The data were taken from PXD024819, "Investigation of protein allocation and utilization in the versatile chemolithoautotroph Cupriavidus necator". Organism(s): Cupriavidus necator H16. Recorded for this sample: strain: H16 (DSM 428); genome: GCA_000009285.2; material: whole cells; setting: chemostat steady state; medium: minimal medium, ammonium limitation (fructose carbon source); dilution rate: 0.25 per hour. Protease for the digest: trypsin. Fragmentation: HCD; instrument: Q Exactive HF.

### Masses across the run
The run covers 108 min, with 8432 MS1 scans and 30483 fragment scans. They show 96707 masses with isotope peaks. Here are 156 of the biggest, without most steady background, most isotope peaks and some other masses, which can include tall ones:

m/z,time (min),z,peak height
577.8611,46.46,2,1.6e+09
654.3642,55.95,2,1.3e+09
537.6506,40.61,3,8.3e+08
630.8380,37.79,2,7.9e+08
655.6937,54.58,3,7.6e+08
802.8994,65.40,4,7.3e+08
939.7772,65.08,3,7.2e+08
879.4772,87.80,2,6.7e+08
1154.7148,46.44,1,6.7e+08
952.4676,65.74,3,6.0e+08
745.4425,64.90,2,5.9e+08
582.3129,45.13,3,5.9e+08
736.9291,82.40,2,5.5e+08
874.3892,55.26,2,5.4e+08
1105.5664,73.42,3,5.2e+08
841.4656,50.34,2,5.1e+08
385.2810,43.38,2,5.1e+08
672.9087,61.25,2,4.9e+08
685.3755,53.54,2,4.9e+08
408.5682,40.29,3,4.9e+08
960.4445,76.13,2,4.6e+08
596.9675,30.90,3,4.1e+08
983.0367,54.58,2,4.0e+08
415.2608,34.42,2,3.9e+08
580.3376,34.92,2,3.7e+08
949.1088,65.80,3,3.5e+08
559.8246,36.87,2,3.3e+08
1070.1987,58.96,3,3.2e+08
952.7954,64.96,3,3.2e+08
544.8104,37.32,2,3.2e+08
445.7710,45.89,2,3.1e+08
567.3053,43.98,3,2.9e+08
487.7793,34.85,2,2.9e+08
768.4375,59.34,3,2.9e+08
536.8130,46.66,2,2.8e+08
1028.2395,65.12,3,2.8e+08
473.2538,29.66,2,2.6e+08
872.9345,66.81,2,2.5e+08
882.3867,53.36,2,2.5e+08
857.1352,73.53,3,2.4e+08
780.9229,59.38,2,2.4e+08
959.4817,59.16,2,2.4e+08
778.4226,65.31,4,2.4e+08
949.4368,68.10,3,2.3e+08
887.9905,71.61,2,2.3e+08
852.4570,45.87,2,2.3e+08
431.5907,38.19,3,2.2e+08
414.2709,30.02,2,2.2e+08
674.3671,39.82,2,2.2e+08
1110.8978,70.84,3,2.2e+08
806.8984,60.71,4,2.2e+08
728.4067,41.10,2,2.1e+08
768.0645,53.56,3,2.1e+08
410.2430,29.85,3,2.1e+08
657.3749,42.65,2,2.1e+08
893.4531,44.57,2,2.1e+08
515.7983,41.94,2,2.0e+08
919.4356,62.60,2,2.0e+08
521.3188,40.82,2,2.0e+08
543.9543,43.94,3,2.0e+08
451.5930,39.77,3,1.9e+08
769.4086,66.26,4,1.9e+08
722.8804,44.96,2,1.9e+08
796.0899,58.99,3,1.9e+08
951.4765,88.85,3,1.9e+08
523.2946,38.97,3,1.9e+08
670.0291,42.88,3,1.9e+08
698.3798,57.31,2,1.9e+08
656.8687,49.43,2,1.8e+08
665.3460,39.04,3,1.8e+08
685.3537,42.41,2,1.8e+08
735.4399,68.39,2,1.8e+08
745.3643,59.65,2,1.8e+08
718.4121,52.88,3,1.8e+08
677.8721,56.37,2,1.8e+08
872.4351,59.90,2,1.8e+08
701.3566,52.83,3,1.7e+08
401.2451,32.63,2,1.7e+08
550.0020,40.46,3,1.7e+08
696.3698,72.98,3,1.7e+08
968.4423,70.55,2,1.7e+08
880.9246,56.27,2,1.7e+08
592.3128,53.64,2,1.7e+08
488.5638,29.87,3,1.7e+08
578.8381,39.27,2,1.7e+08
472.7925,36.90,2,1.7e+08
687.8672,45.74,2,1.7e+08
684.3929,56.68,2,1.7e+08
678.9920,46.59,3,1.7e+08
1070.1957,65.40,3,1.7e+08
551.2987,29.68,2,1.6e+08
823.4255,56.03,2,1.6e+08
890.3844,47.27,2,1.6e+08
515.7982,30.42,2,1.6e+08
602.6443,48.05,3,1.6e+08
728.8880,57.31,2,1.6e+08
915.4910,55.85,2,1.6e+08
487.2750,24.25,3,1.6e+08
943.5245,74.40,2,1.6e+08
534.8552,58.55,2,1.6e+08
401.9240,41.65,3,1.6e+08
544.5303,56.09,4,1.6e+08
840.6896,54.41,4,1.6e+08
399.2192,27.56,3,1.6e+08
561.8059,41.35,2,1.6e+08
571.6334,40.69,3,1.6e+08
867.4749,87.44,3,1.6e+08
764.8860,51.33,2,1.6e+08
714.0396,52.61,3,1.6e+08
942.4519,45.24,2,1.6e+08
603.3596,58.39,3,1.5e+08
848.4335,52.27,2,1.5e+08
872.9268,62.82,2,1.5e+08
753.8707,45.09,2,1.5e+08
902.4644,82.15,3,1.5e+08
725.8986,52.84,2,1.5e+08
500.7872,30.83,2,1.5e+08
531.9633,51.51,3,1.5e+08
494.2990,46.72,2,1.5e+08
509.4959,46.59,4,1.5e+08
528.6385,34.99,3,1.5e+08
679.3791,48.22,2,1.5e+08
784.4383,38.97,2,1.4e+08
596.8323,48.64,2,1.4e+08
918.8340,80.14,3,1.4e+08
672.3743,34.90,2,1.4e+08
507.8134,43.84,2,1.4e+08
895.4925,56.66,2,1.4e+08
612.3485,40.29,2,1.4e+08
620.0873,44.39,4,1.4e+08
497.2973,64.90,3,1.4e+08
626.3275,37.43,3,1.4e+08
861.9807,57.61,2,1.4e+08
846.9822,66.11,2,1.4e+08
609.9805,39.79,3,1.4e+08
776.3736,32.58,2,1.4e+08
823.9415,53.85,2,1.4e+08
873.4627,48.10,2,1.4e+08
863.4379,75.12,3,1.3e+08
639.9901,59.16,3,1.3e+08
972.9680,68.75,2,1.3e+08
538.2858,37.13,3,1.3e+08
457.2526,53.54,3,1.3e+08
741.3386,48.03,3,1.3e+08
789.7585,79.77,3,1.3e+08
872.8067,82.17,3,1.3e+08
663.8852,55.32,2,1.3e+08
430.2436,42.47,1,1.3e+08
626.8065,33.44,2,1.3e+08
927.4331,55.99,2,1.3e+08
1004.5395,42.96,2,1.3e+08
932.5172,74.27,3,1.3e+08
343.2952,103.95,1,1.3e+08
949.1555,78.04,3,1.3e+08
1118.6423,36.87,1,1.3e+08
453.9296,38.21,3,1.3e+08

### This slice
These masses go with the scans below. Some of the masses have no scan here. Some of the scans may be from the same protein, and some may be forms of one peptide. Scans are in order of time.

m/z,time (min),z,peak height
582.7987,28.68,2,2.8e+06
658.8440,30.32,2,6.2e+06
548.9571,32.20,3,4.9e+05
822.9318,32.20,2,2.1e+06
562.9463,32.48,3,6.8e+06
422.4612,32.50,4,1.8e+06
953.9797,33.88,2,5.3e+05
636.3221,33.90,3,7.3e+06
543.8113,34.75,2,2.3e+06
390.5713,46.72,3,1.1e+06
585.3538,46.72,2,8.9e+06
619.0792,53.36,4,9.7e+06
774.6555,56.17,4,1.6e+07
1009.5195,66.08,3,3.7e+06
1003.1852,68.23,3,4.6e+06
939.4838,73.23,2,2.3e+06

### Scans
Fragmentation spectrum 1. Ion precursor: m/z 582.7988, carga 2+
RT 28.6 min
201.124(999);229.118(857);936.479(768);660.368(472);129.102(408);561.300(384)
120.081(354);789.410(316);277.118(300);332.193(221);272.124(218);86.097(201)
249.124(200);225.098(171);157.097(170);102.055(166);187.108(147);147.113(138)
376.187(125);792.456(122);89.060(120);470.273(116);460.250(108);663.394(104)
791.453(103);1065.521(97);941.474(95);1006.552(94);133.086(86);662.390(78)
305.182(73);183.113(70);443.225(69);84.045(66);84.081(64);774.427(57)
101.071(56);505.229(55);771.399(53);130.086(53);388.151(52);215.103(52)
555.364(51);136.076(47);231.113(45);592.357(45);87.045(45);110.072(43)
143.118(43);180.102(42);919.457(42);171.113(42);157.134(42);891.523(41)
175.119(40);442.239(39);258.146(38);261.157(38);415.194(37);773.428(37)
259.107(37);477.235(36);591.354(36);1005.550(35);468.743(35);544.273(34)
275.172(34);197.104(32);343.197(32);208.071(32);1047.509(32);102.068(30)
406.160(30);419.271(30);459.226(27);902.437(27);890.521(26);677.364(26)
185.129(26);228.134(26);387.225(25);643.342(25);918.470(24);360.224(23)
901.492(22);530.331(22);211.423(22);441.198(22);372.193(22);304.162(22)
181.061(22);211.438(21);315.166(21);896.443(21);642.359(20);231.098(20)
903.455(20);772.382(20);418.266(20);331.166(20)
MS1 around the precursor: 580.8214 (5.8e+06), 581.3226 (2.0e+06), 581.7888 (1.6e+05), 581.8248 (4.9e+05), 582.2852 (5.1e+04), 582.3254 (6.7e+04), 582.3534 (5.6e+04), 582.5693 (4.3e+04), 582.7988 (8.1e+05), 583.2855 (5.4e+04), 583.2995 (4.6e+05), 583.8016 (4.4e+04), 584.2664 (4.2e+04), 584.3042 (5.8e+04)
Peptide call: VEFEVTQGQK (prob. 99%)
Source protein: Cold shock-like protein CspA (H16_B2025, Q0JZL7)
Labelled peaks:
84.045,imm E-H2O
84.081,imm K-NH3
101.071,imm Q
102.055,imm E
120.081,imm F
129.102,y1-H2O
130.086,y1-NH3
147.113,y1
201.124,a2
229.118,b2
249.124,internal EF-CO
258.146,y2-NH3
259.107,internal EF-H2O
275.172,y2
277.118,internal EF
315.166,y3-NH3
332.193,y3
376.187,b3
388.151,internal EFE-H2O
406.160,internal EFE
415.194,internal TQGQ
442.239,y4-H2O
443.225,y4-NH3
460.250,y4
468.743,y8(2+)
477.235,a4
505.229,b4
544.273,y5-NH3
561.300,y5
642.359,y6-H2O
643.342,y6-NH3
660.368,y6
771.399,y7-H2O
772.382,y7-NH3
789.410,y7
918.470,y8-H2O
919.457,y8-NH3
936.479,y8
1047.509,y9-H2O
1065.521,y9

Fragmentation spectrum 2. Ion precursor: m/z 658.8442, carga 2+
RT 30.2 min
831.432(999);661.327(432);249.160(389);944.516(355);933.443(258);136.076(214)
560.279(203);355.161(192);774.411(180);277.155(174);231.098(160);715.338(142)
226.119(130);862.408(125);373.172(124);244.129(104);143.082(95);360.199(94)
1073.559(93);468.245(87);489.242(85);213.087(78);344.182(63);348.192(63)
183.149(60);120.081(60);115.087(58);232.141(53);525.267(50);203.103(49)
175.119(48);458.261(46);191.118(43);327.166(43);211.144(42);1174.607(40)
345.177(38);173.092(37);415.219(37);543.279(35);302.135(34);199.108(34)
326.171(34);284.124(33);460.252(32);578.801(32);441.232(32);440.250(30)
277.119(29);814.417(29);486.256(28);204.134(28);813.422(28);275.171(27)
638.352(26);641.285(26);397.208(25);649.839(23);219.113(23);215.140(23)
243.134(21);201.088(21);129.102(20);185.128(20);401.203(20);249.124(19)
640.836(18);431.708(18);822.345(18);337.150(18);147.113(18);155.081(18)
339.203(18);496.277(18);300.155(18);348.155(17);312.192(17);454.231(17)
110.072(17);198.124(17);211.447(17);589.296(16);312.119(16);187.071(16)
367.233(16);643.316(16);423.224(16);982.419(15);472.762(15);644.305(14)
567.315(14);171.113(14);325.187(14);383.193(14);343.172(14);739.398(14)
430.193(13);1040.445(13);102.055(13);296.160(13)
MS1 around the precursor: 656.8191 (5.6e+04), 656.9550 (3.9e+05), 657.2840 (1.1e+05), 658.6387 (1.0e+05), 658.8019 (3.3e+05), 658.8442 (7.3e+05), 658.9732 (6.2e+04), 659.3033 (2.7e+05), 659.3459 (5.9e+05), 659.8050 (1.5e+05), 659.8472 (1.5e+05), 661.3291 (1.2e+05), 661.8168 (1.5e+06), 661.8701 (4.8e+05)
Peptide call: AATELGLTAEQGR (prob. 99%)
Source protein: Pyrroline-5-carboxylate reductase (proC, Q0K740)
Labelled peaks:
102.055,imm E
115.087,a2
143.082,b2
155.081,internal AT-H2O
171.113,internal LG
173.092,internal AT
175.119,y1
201.088,internal AE
203.103,internal TE-CO
213.087,internal TE-H2O
215.140,internal LT
226.119,b3-H2O
231.098,internal TE
232.141,y2
243.134,internal EL
244.129,b3
284.124,internal ATE-H2O
300.155,internal ELG
302.135,internal ATE
326.171,internal TEL-H2O
343.172,y3-NH3
344.182,internal TEL
345.177,a4
355.161,b4-H2O
360.199,y3
373.172,b4
401.203,internal TELG
415.219,internal ATEL
430.193,internal TAEQ
458.261,a5
468.245,b5-H2O
472.762,y9(2+)
486.256,b5
489.242,y4
525.267,b6-H2O
543.279,b6
560.279,y5
578.801,y11-H2O(2+)
638.352,b7-H2O
643.316,y6-H2O
644.305,y6-NH3
649.839,parent-H2O(2+)
661.327,y6
739.398,b8-H2O
774.411,y7
813.422,y8-H2O
831.432,y8
944.516,y9
1073.559,y10
1174.607,y11

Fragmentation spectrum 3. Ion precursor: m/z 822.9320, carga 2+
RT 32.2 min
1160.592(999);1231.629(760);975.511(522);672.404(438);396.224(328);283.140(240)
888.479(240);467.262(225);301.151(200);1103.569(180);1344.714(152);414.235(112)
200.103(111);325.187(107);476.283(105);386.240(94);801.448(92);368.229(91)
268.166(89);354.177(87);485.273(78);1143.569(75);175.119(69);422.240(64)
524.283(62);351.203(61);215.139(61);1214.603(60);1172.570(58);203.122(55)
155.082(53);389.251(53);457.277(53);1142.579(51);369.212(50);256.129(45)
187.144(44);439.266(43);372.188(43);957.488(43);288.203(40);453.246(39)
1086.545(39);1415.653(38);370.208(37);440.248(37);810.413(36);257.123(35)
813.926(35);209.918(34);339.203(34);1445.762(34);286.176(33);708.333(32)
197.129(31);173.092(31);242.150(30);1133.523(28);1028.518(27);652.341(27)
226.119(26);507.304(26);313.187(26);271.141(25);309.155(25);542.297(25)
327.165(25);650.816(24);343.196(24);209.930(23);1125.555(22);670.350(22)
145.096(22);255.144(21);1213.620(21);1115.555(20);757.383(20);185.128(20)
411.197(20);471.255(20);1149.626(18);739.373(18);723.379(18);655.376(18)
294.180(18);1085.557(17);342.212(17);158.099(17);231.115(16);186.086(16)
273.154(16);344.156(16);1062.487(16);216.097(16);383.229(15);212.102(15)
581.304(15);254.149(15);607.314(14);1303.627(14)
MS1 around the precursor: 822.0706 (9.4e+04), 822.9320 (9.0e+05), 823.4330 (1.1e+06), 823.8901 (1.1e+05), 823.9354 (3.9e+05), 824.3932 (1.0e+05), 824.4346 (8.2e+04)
Peptide call: GAATLAGQSSEPVSTLR (prob. 99%)
Source protein: Pyrroline-5-carboxylate reductase (proC, Q0K740)
Labelled peaks:
145.096,internal AT-CO
155.082,internal AT-H2O
173.092,internal AT
175.119,y1
185.128,internal LA
186.086,internal GQ
187.144,internal TL-CO
197.129,internal PV
200.103,b3
215.139,internal TL
216.097,internal QS
242.150,internal LAG
257.123,internal AGQ
268.166,internal ATL-H2O
273.154,a4
283.140,b4-H2O
286.176,internal ATL
288.203,y2
301.151,b4
343.196,internal TLAG
344.156,internal AGQS
370.208,internal LAGQ
386.240,a5
389.251,y3
396.224,b5-H2O
414.235,b5
457.277,a6
467.262,b6-H2O
476.283,y4
485.273,b6
524.283,b7-H2O
542.297,b7
607.314,y12-H2O(2+)
652.341,b8-H2O
655.376,y6-NH3
670.350,b8
672.404,y6
723.379,y14(2+)
739.373,b9-H2O
757.383,b9
801.448,y7
813.926,parent-H2O(2+)
888.479,y8
975.511,y9
1085.557,y10-H2O
1086.545,y10-NH3
1103.569,y10
1142.579,y11-H2O
1143.569,y11-NH3
1160.592,y11
1213.620,y12-H2O
1214.603,y12-NH3
1231.629,y12
1344.714,y13
1445.762,y14

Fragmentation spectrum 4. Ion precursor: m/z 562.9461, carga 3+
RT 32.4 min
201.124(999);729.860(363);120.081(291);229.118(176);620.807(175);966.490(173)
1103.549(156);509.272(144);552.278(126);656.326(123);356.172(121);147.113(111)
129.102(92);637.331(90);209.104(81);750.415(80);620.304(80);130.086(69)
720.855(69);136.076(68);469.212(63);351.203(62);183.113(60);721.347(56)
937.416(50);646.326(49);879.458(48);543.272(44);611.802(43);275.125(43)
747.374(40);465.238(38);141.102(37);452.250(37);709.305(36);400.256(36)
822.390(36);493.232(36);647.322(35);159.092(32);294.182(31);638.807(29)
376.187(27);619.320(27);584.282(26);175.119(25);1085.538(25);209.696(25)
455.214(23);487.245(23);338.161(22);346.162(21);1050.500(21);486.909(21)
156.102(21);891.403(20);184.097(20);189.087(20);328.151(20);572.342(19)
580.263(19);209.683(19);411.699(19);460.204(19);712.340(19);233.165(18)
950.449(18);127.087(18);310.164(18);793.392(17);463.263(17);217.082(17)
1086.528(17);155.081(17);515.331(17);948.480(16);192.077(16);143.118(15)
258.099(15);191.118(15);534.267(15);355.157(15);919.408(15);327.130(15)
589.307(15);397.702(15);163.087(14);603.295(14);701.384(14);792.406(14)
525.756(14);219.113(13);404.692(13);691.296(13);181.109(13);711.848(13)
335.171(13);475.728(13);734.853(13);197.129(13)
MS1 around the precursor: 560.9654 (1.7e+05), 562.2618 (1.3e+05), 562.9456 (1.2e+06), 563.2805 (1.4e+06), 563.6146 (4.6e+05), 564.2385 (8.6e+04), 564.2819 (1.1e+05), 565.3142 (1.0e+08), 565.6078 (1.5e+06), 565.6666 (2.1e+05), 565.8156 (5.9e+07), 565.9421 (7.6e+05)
Peptide call: DLFAHHSEIQGTGFK (prob. 99%)
Source protein: Cold shock-like protein CspA (H16_B2025, Q0JZL7)
Labelled peaks:
120.081,imm F
129.102,y1-H2O
130.086,y1-NH3
147.113,y1
181.109,internal AH-CO
189.087,internal SE-CO
191.118,internal FA-CO
201.124,a2
209.104,internal AH
217.082,internal SE
219.113,internal FA
229.118,b2
275.125,internal HH
294.182,y2
310.164,y6-H2O(2+)
346.162,internal AHH
351.203,y3
356.172,internal FAH
376.187,b3
404.692,b7(2+)
452.250,y4
460.204,b8-H2O(2+)
469.212,b8(2+)
486.909,y13(3+)
487.245,y13(3+) iso1
493.232,internal FAHH
509.272,y5
525.756,b9(2+)
543.272,y10-H2O(2+)
552.278,y10(2+)
584.282,b5
611.802,y11-H2O(2+)
619.320,y6-H2O
620.304,y6-NH3
620.807,y11(2+)
637.331,y6
647.322,y12-H2O(2+)
656.326,y12(2+)
720.855,y13-H2O(2+)
721.347,b6
729.860,y13(2+)
750.415,y7
879.458,y8
919.408,b8-H2O
937.416,b8
948.480,y9-H2O
966.490,y9
1050.500,b9
1085.538,y10-H2O
1086.528,y10-NH3
1103.549,y10

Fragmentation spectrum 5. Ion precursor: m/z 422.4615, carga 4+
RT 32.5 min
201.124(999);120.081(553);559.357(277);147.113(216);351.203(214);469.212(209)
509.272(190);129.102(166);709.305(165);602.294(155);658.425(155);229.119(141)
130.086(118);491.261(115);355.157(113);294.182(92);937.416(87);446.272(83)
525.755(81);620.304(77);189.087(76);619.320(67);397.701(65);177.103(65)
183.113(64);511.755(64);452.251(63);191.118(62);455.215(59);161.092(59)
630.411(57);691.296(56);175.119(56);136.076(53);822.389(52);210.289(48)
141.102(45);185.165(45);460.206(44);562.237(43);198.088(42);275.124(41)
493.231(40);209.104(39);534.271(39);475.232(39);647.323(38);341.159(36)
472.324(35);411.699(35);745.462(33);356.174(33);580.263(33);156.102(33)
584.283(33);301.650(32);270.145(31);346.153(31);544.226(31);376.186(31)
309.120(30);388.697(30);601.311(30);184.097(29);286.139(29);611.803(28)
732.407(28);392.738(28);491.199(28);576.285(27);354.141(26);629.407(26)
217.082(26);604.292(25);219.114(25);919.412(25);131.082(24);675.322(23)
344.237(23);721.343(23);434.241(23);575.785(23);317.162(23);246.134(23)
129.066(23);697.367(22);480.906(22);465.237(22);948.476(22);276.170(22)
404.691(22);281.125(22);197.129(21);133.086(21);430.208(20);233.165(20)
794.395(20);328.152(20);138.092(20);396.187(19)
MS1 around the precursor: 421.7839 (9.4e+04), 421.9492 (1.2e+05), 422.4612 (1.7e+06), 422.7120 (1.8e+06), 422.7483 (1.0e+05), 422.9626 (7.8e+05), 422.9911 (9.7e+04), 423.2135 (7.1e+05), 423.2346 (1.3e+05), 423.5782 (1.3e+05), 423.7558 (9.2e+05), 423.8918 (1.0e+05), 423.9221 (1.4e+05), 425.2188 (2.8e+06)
Same neutral mass as scan 4, in a different charge state and at about the same time. Recurring here: scan 4's b8, b8(2+), b9(2+), y1, y2, y3, y4 and y5.
Peptide call: DLFAHHSEIQGTGFK (prob. 99%)
Source protein: Cold shock-like protein CspA (H16_B2025, Q0JZL7)
Labelled peaks:
120.081,imm F
129.102,y1-H2O
130.086,y1-NH3
147.113,y1
189.087,internal SE-CO
191.118,internal FA-CO
201.124,a2
209.104,internal AH
217.082,internal SE
219.114,internal FA
229.119,b2
246.134,y5-H2O(2+)
275.124,internal HH
276.170,y2-H2O
294.182,y2
351.203,y3
354.141,internal HSE
356.174,internal FAH
376.186,b3
404.691,b7(2+)
434.241,y4-H2O
452.251,y4
460.206,b8-H2O(2+)
469.212,b8(2+)
475.232,y9-NH3(2+)
491.199,internal HHSE
491.261,y5-H2O
493.231,internal FAHH
509.272,y5
525.755,b9(2+)
584.283,b5
611.803,y11-H2O(2+)
619.320,y6-H2O
620.304,y6-NH3
647.323,y12-H2O(2+)
721.343,b6
732.407,y7-H2O
919.412,b8-H2O
937.416,b8
948.476,y9-H2O

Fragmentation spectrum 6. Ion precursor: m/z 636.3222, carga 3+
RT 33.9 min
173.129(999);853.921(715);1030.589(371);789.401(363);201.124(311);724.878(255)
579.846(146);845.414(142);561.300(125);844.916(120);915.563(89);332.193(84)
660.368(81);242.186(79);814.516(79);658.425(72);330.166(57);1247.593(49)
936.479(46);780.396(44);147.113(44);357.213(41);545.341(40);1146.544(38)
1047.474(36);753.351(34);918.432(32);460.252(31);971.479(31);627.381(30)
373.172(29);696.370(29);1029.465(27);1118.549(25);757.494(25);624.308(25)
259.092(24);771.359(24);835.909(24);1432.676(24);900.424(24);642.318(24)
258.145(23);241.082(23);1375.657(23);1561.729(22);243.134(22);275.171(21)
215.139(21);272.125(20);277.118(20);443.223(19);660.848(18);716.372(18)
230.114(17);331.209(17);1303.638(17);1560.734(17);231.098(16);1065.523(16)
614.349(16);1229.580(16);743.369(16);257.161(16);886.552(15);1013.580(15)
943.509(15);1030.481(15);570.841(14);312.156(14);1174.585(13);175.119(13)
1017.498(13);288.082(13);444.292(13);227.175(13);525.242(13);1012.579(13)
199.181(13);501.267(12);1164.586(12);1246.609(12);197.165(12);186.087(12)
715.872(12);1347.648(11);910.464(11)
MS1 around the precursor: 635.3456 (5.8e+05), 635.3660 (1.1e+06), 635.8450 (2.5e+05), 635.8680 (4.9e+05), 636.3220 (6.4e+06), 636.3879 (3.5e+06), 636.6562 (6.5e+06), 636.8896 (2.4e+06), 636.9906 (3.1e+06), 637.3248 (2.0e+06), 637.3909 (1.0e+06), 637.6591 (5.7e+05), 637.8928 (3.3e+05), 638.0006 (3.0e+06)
Relative to scan 1, this peptide measures about 742.36 Da heavier. Shared peaks include that scan's y1, y2, y3, y4, y5, y6, y8 and y9. Moved by the same mass: that scan's b2 to 971.479 (b9 here), b3 to 1118.549 (b10 here), b4 to 1247.593 (b11 here).
Peptide call: SLEEGARVEFEVTQGQK (prob. 99%)
Source protein: Cold shock-like protein CspA (H16_B2025, Q0JZL7)
Labelled peaks:
147.113,y1
173.129,a2
186.087,internal QG
201.124,b2
215.139,internal LE-CO
230.114,internal TQ
231.098,internal EE-CO
241.082,internal EE-H2O
243.134,internal LE
257.161,y2-H2O
258.145,y2-NH3
259.092,internal EE
275.171,y2
277.118,internal EF
312.156,b3-H2O
330.166,b3
332.193,y3
443.223,y4-NH3
460.252,y4
561.300,y5
660.368,y6
660.848,y11(2+)
696.370,y12(2+)
715.872,y13-H2O(2+)
716.372,y13-NH3(2+)
724.878,y13(2+)
743.369,b7
780.396,y14-H2O(2+)
844.916,y15-H2O(2+)
845.414,y15-NH3(2+)
853.921,y15(2+)
910.464,y16(2+)
936.479,y8
971.479,b9
1065.523,y9
1118.549,b10
1164.586,y10
1229.580,b11-H2O
1247.593,b11

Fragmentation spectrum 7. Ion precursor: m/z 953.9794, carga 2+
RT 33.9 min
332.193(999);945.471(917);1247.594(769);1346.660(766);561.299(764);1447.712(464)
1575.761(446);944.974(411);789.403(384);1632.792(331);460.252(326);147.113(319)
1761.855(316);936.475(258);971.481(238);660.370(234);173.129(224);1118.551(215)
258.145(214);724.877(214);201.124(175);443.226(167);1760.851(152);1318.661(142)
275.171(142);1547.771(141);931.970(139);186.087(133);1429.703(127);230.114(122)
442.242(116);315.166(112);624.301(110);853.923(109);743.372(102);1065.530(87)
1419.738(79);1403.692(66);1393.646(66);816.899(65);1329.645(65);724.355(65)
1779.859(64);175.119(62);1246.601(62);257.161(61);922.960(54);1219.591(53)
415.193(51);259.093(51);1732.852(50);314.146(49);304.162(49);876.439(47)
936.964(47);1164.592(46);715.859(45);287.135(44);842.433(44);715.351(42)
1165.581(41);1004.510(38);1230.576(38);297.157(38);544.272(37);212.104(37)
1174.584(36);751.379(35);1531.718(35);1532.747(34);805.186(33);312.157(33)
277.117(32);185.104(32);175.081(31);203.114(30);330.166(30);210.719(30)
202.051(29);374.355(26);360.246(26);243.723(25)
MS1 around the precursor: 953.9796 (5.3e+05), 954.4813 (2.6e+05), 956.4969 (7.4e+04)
The same neutral mass as scan 6, at another charge and at about the same time. Shared peaks include scan 6's y4, y5, y6, y8, y9, y10, y13(2+) and y15(2+).
Peptide call: SLEEGARVEFEVTQGQK (prob. 99%)
Source protein: Cold shock-like protein CspA (H16_B2025, Q0JZL7)
Labelled peaks:
147.113,y1
173.129,a2
186.087,internal QG
201.124,b2
212.104,internal TQ-H2O
230.114,internal TQ
257.161,y2-H2O
258.145,y2-NH3
259.093,internal EE
275.171,y2
277.117,internal EF
287.135,internal TQG
312.157,b3-H2O
314.146,internal QGQ
315.166,y3-NH3
330.166,b3
332.193,y3
415.193,internal TQGQ
442.242,y4-H2O
443.226,y4-NH3
460.252,y4
544.272,y5-NH3
561.299,y5
624.301,b11(2+)
660.370,y6
715.351,b13-H2O(2+)
724.355,b13(2+)
724.877,y13(2+)
743.372,b7
789.403,y7
816.899,b15(2+)
842.433,b8
853.923,y15(2+)
936.475,y8
944.974,parent-H2O(2+)
945.471,parent-NH3(2+)
971.481,b9
1065.530,y9
1118.551,b10
1164.592,y10
1219.591,a11
1230.576,b11-NH3
1247.594,b11
1318.661,a12
1329.645,b12-NH3
1346.660,b12
1429.703,b13-H2O
1447.712,b13
1547.771,a14
1575.761,b14
1632.792,b15
1732.852,a16
1760.851,b16
1761.855,b16 iso1

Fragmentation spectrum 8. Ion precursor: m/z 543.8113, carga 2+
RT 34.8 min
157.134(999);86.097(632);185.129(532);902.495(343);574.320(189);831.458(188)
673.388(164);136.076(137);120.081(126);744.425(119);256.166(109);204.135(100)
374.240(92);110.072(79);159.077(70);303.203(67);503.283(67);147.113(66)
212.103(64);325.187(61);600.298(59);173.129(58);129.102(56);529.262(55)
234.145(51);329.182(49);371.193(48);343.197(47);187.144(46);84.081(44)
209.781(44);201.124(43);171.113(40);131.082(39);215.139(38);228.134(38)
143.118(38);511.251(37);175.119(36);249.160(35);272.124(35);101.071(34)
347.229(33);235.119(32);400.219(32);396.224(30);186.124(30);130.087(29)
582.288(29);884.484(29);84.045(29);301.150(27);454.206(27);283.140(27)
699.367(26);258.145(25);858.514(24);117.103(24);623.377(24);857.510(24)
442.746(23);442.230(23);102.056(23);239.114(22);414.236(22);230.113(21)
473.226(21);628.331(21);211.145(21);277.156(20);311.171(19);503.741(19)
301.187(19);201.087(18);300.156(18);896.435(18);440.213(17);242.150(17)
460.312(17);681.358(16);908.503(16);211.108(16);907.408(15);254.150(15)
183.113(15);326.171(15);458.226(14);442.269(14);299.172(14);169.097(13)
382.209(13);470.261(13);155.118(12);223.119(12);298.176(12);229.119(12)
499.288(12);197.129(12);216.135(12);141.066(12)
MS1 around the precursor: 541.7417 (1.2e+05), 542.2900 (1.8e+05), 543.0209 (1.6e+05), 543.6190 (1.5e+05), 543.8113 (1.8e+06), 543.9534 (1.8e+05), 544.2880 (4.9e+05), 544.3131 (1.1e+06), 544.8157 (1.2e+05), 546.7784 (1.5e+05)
Peptide call: AIASAVAEAVGK (prob. 99%)
Source protein: Pyrroline-5-carboxylate reductase (proC, Q0K740)
Labelled peaks:
84.045,imm E-H2O
84.081,imm K-NH3
86.097,imm L/I
102.056,imm E
129.102,y1-H2O
130.087,y1-NH3
131.082,internal AS-CO
141.066,internal AS-H2O
143.118,internal AV-CO
147.113,y1
157.134,a2
159.077,internal AS
171.113,internal AV
185.129,b2
186.124,y2-H2O
201.087,internal AE
204.135,y2
212.103,internal ASA-H2O
228.134,internal AVG
230.113,internal ASA
242.150,internal AVA
256.166,b3
258.145,internal SAV
272.124,internal AEA
300.156,internal VAE
303.203,y3
325.187,b4-H2O
329.182,internal ASAV
343.197,b4
371.193,internal AVAE
374.240,y4
396.224,b5-H2O
414.236,b5
442.746,y10-H2O(2+)
499.288,y11-H2O(2+)
503.283,y5
574.320,y6
673.388,y7
744.425,y8
831.458,y9
884.484,y10-H2O
902.495,y10

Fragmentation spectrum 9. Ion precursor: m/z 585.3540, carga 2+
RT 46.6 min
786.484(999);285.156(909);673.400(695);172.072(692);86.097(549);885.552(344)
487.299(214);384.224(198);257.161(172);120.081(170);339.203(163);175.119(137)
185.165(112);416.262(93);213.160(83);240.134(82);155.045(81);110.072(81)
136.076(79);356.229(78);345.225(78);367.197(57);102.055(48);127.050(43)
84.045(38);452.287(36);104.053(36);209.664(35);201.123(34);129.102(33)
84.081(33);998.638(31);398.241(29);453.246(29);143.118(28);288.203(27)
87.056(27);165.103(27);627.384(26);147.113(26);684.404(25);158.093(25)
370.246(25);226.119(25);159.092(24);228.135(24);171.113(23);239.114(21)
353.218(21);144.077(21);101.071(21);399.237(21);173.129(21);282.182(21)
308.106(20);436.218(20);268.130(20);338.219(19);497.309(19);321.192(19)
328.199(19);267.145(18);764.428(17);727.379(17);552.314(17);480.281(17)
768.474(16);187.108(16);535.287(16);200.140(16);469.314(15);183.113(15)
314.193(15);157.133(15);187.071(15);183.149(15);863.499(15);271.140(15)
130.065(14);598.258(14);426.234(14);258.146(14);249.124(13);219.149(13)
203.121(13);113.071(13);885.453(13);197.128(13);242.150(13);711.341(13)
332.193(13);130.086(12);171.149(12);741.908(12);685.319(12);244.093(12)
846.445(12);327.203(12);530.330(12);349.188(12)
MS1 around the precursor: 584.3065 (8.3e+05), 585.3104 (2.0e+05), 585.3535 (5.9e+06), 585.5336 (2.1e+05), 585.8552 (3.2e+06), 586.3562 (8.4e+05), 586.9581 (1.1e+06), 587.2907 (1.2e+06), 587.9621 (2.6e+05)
Peptide call: GNLVISVAAGIR (prob. 99%)
Source protein: Pyrroline-5-carboxylate reductase (proC, Q0K740)
Labelled peaks:
86.097,imm L/I
87.056,imm N
143.118,internal VA-CO
144.077,a2
155.045,b2-NH3
158.093,y1-NH3
171.113,internal VA
172.072,b2
173.129,internal IS-CO
175.119,y1
183.113,internal IS-H2O
185.165,internal LV-CO
187.108,internal SV
200.140,internal NL-CO
201.123,internal IS
213.160,internal LV
228.135,internal NL
240.134,internal SVA-H2O
242.150,internal VAA
257.161,a3
258.146,internal SVA
267.145,b3-H2O
268.130,b3-NH3
285.156,b3
288.203,y2
327.203,internal NLV
328.199,y3-NH3
345.225,y3
356.229,a4
367.197,b4-NH3
384.224,b4
399.237,y4-NH3
416.262,y4
469.314,a5
480.281,b5-NH3
487.299,y5
497.309,b5
673.400,y7
768.474,y8-H2O
786.484,y8
885.552,y9
998.638,y10

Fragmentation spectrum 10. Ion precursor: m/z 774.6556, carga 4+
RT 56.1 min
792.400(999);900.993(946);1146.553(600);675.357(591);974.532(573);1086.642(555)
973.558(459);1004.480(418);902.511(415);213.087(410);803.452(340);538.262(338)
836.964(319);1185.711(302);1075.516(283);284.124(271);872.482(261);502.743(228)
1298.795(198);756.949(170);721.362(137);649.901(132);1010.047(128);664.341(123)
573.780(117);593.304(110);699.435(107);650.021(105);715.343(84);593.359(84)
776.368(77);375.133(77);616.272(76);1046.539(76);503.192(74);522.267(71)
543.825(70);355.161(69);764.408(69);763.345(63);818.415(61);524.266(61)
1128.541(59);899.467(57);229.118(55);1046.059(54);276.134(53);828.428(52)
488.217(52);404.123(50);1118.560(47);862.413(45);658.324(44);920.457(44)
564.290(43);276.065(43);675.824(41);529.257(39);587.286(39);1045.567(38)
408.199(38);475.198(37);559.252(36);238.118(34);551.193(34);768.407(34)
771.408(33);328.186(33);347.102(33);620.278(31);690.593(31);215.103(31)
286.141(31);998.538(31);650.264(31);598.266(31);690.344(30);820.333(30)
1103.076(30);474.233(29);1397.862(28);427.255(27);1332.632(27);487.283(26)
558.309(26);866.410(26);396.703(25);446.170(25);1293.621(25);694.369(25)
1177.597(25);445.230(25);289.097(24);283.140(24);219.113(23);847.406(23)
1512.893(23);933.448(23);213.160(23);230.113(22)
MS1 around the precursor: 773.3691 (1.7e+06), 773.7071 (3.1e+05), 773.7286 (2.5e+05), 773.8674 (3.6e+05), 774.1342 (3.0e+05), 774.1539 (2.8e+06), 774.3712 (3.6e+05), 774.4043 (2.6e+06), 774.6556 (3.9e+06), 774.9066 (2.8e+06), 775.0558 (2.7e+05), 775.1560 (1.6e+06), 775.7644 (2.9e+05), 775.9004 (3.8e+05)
Peptide call: DLGVHAAGAPDAAFGAC[Carbamidomethyl]DVLVLAVKPQQFR isolated at M+2 (prob. 99%)
Source protein: Pyrroline-5-carboxylate reductase (proC, Q0K740)
Labelled peaks:
213.087,internal PD
213.160,internal VL
215.103,internal DV
219.113,internal AF
229.118,b2
276.065,internal C[Carbamidomethyl]D
276.134,internal QF
284.124,internal APD
286.141,b3
289.097,internal GAC[Carbamidomethyl]
328.186,internal DVL
347.102,internal AC[Carbamidomethyl]D
355.161,internal APDA
375.133,internal C[Carbamidomethyl]DV
396.703,b9(2+)
404.123,internal GAC[Carbamidomethyl]D
427.255,internal DVLV
445.230,b10(2+)
446.170,internal AC[Carbamidomethyl]DV
487.283,y8(2+)
488.217,internal C[Carbamidomethyl]DVL
502.743,b11(2+)
522.267,b5
529.257,b12-H2O(2+)
538.262,b12(2+)
543.825,y9(2+)
558.309,y14(3+)
559.252,internal PDAAFG
573.780,b13(2+)
593.304,b6
593.359,y10(2+)
649.901,y11(2+)
650.021,y17(3+)
658.324,y5-NH3
664.341,b7
675.357,y5
675.824,b15(2+)
699.435,y12(2+)
721.362,b8
756.949,y13(2+)
764.408,a9
792.400,b9
803.452,y6
836.964,y14(2+)
872.482,y15(2+)
900.993,y16(2+)
973.558,y8
974.532,y17(2+)
1004.480,b11
1010.047,y18(2+)
1045.567,y19(2+)
1075.516,b12
1086.642,y9
1103.076,y20(2+)
1118.560,a13
1128.541,b13-H2O
1146.553,b13
1185.711,y10
1293.621,b14
1298.795,y11
1332.632,b15-H2O
1397.862,y12
1512.893,y13

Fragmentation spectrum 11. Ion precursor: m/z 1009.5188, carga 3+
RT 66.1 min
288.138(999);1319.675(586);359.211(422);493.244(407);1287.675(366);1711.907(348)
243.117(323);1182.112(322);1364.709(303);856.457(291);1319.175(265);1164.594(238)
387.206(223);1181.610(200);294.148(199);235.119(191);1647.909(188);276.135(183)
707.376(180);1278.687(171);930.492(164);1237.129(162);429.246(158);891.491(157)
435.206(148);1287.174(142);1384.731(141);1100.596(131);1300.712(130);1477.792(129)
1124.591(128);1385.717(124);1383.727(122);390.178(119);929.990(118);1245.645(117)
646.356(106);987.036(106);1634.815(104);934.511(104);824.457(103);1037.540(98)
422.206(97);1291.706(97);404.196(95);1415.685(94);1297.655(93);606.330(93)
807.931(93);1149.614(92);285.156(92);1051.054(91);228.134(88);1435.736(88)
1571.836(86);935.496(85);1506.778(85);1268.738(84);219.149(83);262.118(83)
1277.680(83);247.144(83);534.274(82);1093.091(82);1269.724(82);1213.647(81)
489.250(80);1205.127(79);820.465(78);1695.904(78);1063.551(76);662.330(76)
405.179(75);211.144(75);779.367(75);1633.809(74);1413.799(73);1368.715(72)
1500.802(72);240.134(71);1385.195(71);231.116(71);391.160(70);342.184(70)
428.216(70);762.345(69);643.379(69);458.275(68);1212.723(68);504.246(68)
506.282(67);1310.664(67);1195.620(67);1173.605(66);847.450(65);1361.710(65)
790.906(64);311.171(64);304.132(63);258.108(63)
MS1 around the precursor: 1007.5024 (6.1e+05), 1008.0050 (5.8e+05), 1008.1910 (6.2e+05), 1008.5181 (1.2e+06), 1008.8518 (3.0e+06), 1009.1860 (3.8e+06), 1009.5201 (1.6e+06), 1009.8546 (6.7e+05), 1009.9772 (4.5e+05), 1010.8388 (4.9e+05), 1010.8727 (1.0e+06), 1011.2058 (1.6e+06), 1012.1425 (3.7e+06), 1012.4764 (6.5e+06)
Peptide call: VGMVFQNFELFPHLSITENLTIAQM[Oxidation]K isolated at M+3 (prob. 99%)
Source protein: ABC-type transporter, ATPase component: PAAT family (H16_A0475, Q0KEE6)
Labelled peaks:
219.149,internal VF-CO
228.134,internal NL
231.116,internal MV
235.119,internal PH
247.144,internal VF
262.118,internal NF
276.135,internal FQ
288.138,b3
294.148,y2
359.211,a4
387.206,b4
390.178,internal FQN
391.160,internal NFE
404.196,y3-H2O
405.179,y3-NH3
422.206,y3
429.246,y4-CH4SO
435.206,internal GMVF
489.250,internal VFQN
493.244,y4
504.246,internal NFEL
506.282,a5
534.274,b5
606.330,y5
643.379,y6-CH4SO
662.330,b6
707.376,y6
807.931,y14(2+)
820.465,y7
824.457,y15-CH4SO(2+)
847.450,y15-H2O(2+)
856.457,y15(2+)
929.990,y16(2+)
930.492,y16(2+) iso1
934.511,y8
1051.054,y18(2+)
1063.551,y9
1100.596,y10-CH4SO
1124.591,y19(2+)
1149.614,y20-CH4SO(2+)
1164.594,y10
1181.610,y20(2+)
1182.112,y20(2+) iso1
1213.647,y21-CH4SO(2+)
1237.129,y21-NH3(2+)
1245.645,y21(2+)
1277.680,y11
1278.687,y11 iso1
1287.174,y22-CH4SO(2+)
1287.675,y22-CH4SO(2+) iso1
1300.712,y12-CH4SO
1310.664,y22-NH3(2+)
1319.175,y22(2+)
1319.675,y22(2+) iso1
1364.709,y12
1368.715,y23(2+)
1413.799,y13-CH4SO
1477.792,y13
1647.909,y15-CH4SO
1711.907,y15

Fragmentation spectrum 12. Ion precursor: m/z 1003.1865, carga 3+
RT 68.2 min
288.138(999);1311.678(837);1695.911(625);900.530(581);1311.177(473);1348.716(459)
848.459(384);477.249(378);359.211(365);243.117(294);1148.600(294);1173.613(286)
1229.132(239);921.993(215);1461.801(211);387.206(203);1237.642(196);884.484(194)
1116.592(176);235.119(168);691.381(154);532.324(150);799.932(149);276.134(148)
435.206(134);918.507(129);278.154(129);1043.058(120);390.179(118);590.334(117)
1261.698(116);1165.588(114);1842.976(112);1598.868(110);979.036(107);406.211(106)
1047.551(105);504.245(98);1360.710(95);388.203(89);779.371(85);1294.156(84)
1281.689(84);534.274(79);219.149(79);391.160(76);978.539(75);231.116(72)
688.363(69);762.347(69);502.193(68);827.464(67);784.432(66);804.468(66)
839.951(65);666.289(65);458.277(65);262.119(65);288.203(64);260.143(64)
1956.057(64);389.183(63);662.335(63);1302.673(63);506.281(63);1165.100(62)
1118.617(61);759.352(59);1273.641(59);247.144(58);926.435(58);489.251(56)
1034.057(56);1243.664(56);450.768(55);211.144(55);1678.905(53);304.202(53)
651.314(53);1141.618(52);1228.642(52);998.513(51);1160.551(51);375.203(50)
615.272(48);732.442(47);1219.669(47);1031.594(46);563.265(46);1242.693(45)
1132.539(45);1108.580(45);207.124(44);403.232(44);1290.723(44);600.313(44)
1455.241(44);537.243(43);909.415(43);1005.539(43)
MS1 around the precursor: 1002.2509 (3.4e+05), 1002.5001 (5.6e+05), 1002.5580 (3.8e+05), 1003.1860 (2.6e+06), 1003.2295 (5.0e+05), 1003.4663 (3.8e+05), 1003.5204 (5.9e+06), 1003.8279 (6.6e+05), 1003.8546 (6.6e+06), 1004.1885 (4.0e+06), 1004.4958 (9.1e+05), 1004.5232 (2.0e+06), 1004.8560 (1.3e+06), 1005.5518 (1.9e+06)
Peptide call: VGMVFQNFELFPHLSITENLTIAQMK (prob. 99%)
Source protein: ABC-type transporter, ATPase component: PAAT family (H16_A0475, Q0KEE6)
Labelled peaks:
207.124,internal PH-CO
219.149,internal VF-CO
231.116,internal MV
235.119,internal PH
247.144,internal VF
260.143,a3
262.119,internal NF
276.134,internal FQ
278.154,y2
288.138,b3
359.211,a4
375.203,internal VFQ
387.206,b4
388.203,y3-H2O
389.183,y3-NH3
390.179,internal FQN
391.160,internal NFE
406.211,y3
435.206,internal GMVF
477.249,y4
504.245,internal NFEL
506.281,a5
534.274,b5
537.243,internal FQNF
590.334,y5
662.335,b6
691.381,y6
759.352,b7-NH3
799.932,y14(2+)
804.468,y7
839.951,y15-NH3(2+)
848.459,y15(2+)
918.507,y8
921.993,y16(2+)
978.539,y17(2+)
979.036,y17(2+) iso1
1034.057,y18-H2O(2+)
1043.058,y18(2+)
1047.551,y9
1116.592,y19(2+)
1148.600,y10
1165.100,y20-NH3(2+)
1173.613,y20(2+)
1228.642,y21-H2O(2+)
1229.132,y21-NH3(2+)
1237.642,y21(2+)
1243.664,y11-H2O
1302.673,y22-NH3(2+)
1311.177,y22(2+)
1311.678,y22(2+) iso1
1348.716,y12
1360.710,y23(2+)
1461.801,y13
1598.868,y14
1695.911,y15
1842.976,y16
1956.057,y17

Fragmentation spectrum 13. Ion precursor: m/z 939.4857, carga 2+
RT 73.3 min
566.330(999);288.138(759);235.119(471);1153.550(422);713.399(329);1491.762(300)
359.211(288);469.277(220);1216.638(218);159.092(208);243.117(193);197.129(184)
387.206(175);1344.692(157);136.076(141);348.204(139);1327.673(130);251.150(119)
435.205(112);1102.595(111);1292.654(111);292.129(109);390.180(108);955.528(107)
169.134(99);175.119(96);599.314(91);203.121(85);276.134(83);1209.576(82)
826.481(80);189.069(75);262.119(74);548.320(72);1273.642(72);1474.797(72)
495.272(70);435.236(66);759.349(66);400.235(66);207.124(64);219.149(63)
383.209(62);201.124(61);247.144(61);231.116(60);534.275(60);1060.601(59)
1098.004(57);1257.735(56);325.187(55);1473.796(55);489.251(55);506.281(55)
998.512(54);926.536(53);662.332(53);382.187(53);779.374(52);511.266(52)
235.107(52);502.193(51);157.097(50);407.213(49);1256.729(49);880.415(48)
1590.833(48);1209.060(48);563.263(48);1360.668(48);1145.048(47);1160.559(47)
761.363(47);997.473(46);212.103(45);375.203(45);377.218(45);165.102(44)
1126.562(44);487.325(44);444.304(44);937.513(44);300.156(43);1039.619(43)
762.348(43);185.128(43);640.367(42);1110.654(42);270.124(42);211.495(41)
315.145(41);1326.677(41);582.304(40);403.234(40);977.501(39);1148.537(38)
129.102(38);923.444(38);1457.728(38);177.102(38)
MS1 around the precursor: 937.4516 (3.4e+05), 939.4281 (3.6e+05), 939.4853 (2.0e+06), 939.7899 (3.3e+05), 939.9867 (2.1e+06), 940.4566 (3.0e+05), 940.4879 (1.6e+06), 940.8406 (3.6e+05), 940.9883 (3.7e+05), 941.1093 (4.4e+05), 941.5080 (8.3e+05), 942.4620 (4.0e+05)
Compared with scan 12, this peptide measures about 1129.58 Da lighter. The peaks in common include scan 12's b3, b4, b5 and b6. Moved by the same mass: that scan's y14 to 469.277 (y4 here), y15 to 566.330 (y5 here), y16 to 713.399 (y6 here), y17 to 826.481 (y7 here).
Peptide call: VGMVFQNFELFPHLSI (prob. 99%)
Source protein: ABC-type transporter, ATPase component: PAAT family (H16_A0475, Q0KEE6)
Labelled peaks:
129.102,a2
157.097,b2
189.069,internal GM
201.124,y2-H2O
203.121,internal MV-CO
207.124,internal PH-CO
219.149,internal VF-CO
231.116,internal MV
235.119,internal PH
247.144,internal VF
251.150,internal HL
262.119,internal NF
270.124,b3-H2O
276.134,internal FQ
288.138,b3
348.204,internal PHL
359.211,a4
375.203,internal VFQ
382.187,internal FPH
387.206,b4
390.180,internal FQN
435.205,internal GMVF
435.236,internal PHLS
469.277,y4
495.272,internal LFPH
506.281,a5
534.275,b5
548.320,y5-H2O
566.330,y5
662.332,b6
713.399,y6
759.349,b7-NH3
826.481,y7
923.444,b8
937.513,y8-H2O
955.528,y8
1102.595,y9
1148.537,b10-NH3
1216.638,y10
1326.677,y11-H2O
1327.673,y11-NH3
1344.692,y11
1491.762,y12
1590.833,y13

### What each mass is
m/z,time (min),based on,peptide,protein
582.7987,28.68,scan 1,VEFEVTQGQK,Cold shock-like protein CspA (Q0JZL7)
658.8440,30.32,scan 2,AATELGLTAEQGR,proC
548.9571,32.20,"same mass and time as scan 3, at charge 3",GAATLAGQSSEPVSTLR,proC
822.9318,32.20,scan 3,GAATLAGQSSEPVSTLR,proC
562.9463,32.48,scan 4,DLFAHHSEIQGTGFK,Cold shock-like protein CspA (Q0JZL7)
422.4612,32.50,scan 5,DLFAHHSEIQGTGFK,Cold shock-like protein CspA (Q0JZL7)
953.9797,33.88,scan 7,SLEEGARVEFEVTQGQK,Cold shock-like protein CspA (Q0JZL7)
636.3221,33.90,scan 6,SLEEGARVEFEVTQGQK,Cold shock-like protein CspA (Q0JZL7)
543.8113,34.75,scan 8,AIASAVAEAVGK,proC
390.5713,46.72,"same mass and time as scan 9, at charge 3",GNLVISVAAGIR,proC
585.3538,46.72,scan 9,GNLVISVAAGIR,proC
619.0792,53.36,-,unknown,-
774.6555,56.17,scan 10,DLGVHAAGAPDAAFGAC[Carbamidomethyl]DVLVLAVKPQQFR isolated at M+2,proC
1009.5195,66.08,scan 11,VGMVFQNFELFPHLSITENLTIAQM[Oxidation]K isolated at M+3,"ABC-type transporter, ATPase component: PAAT family (Q0KEE6)"
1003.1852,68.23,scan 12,VGMVFQNFELFPHLSITENLTIAQMK,"ABC-type transporter, ATPase component: PAAT family (Q0KEE6)"
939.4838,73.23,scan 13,VGMVFQNFELFPHLSI,"ABC-type transporter, ATPase component: PAAT family (Q0KEE6)"

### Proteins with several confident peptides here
- Scans 1, 4, 5, 6 and 7: 3 peptides of Cold shock-like protein CspA (H16_B2025, Q0JZL7). These scans cover residues 26-57 of its 67 residues.
- Scans 2, 3, 8, 9 and 10: 5 peptides of Pyrroline-5-carboxylate reductase (proC, Q0K740). These scans cover residues 49-78, 94-105, 149-160, 194-206 and 215-231 of its 278 residues.
- Scans 11, 12 and 13: 2 peptides of ABC-type transporter, ATPase component: PAAT family (H16_A0475, Q0KEE6). These scans cover residues 79-104 of its 244 residues.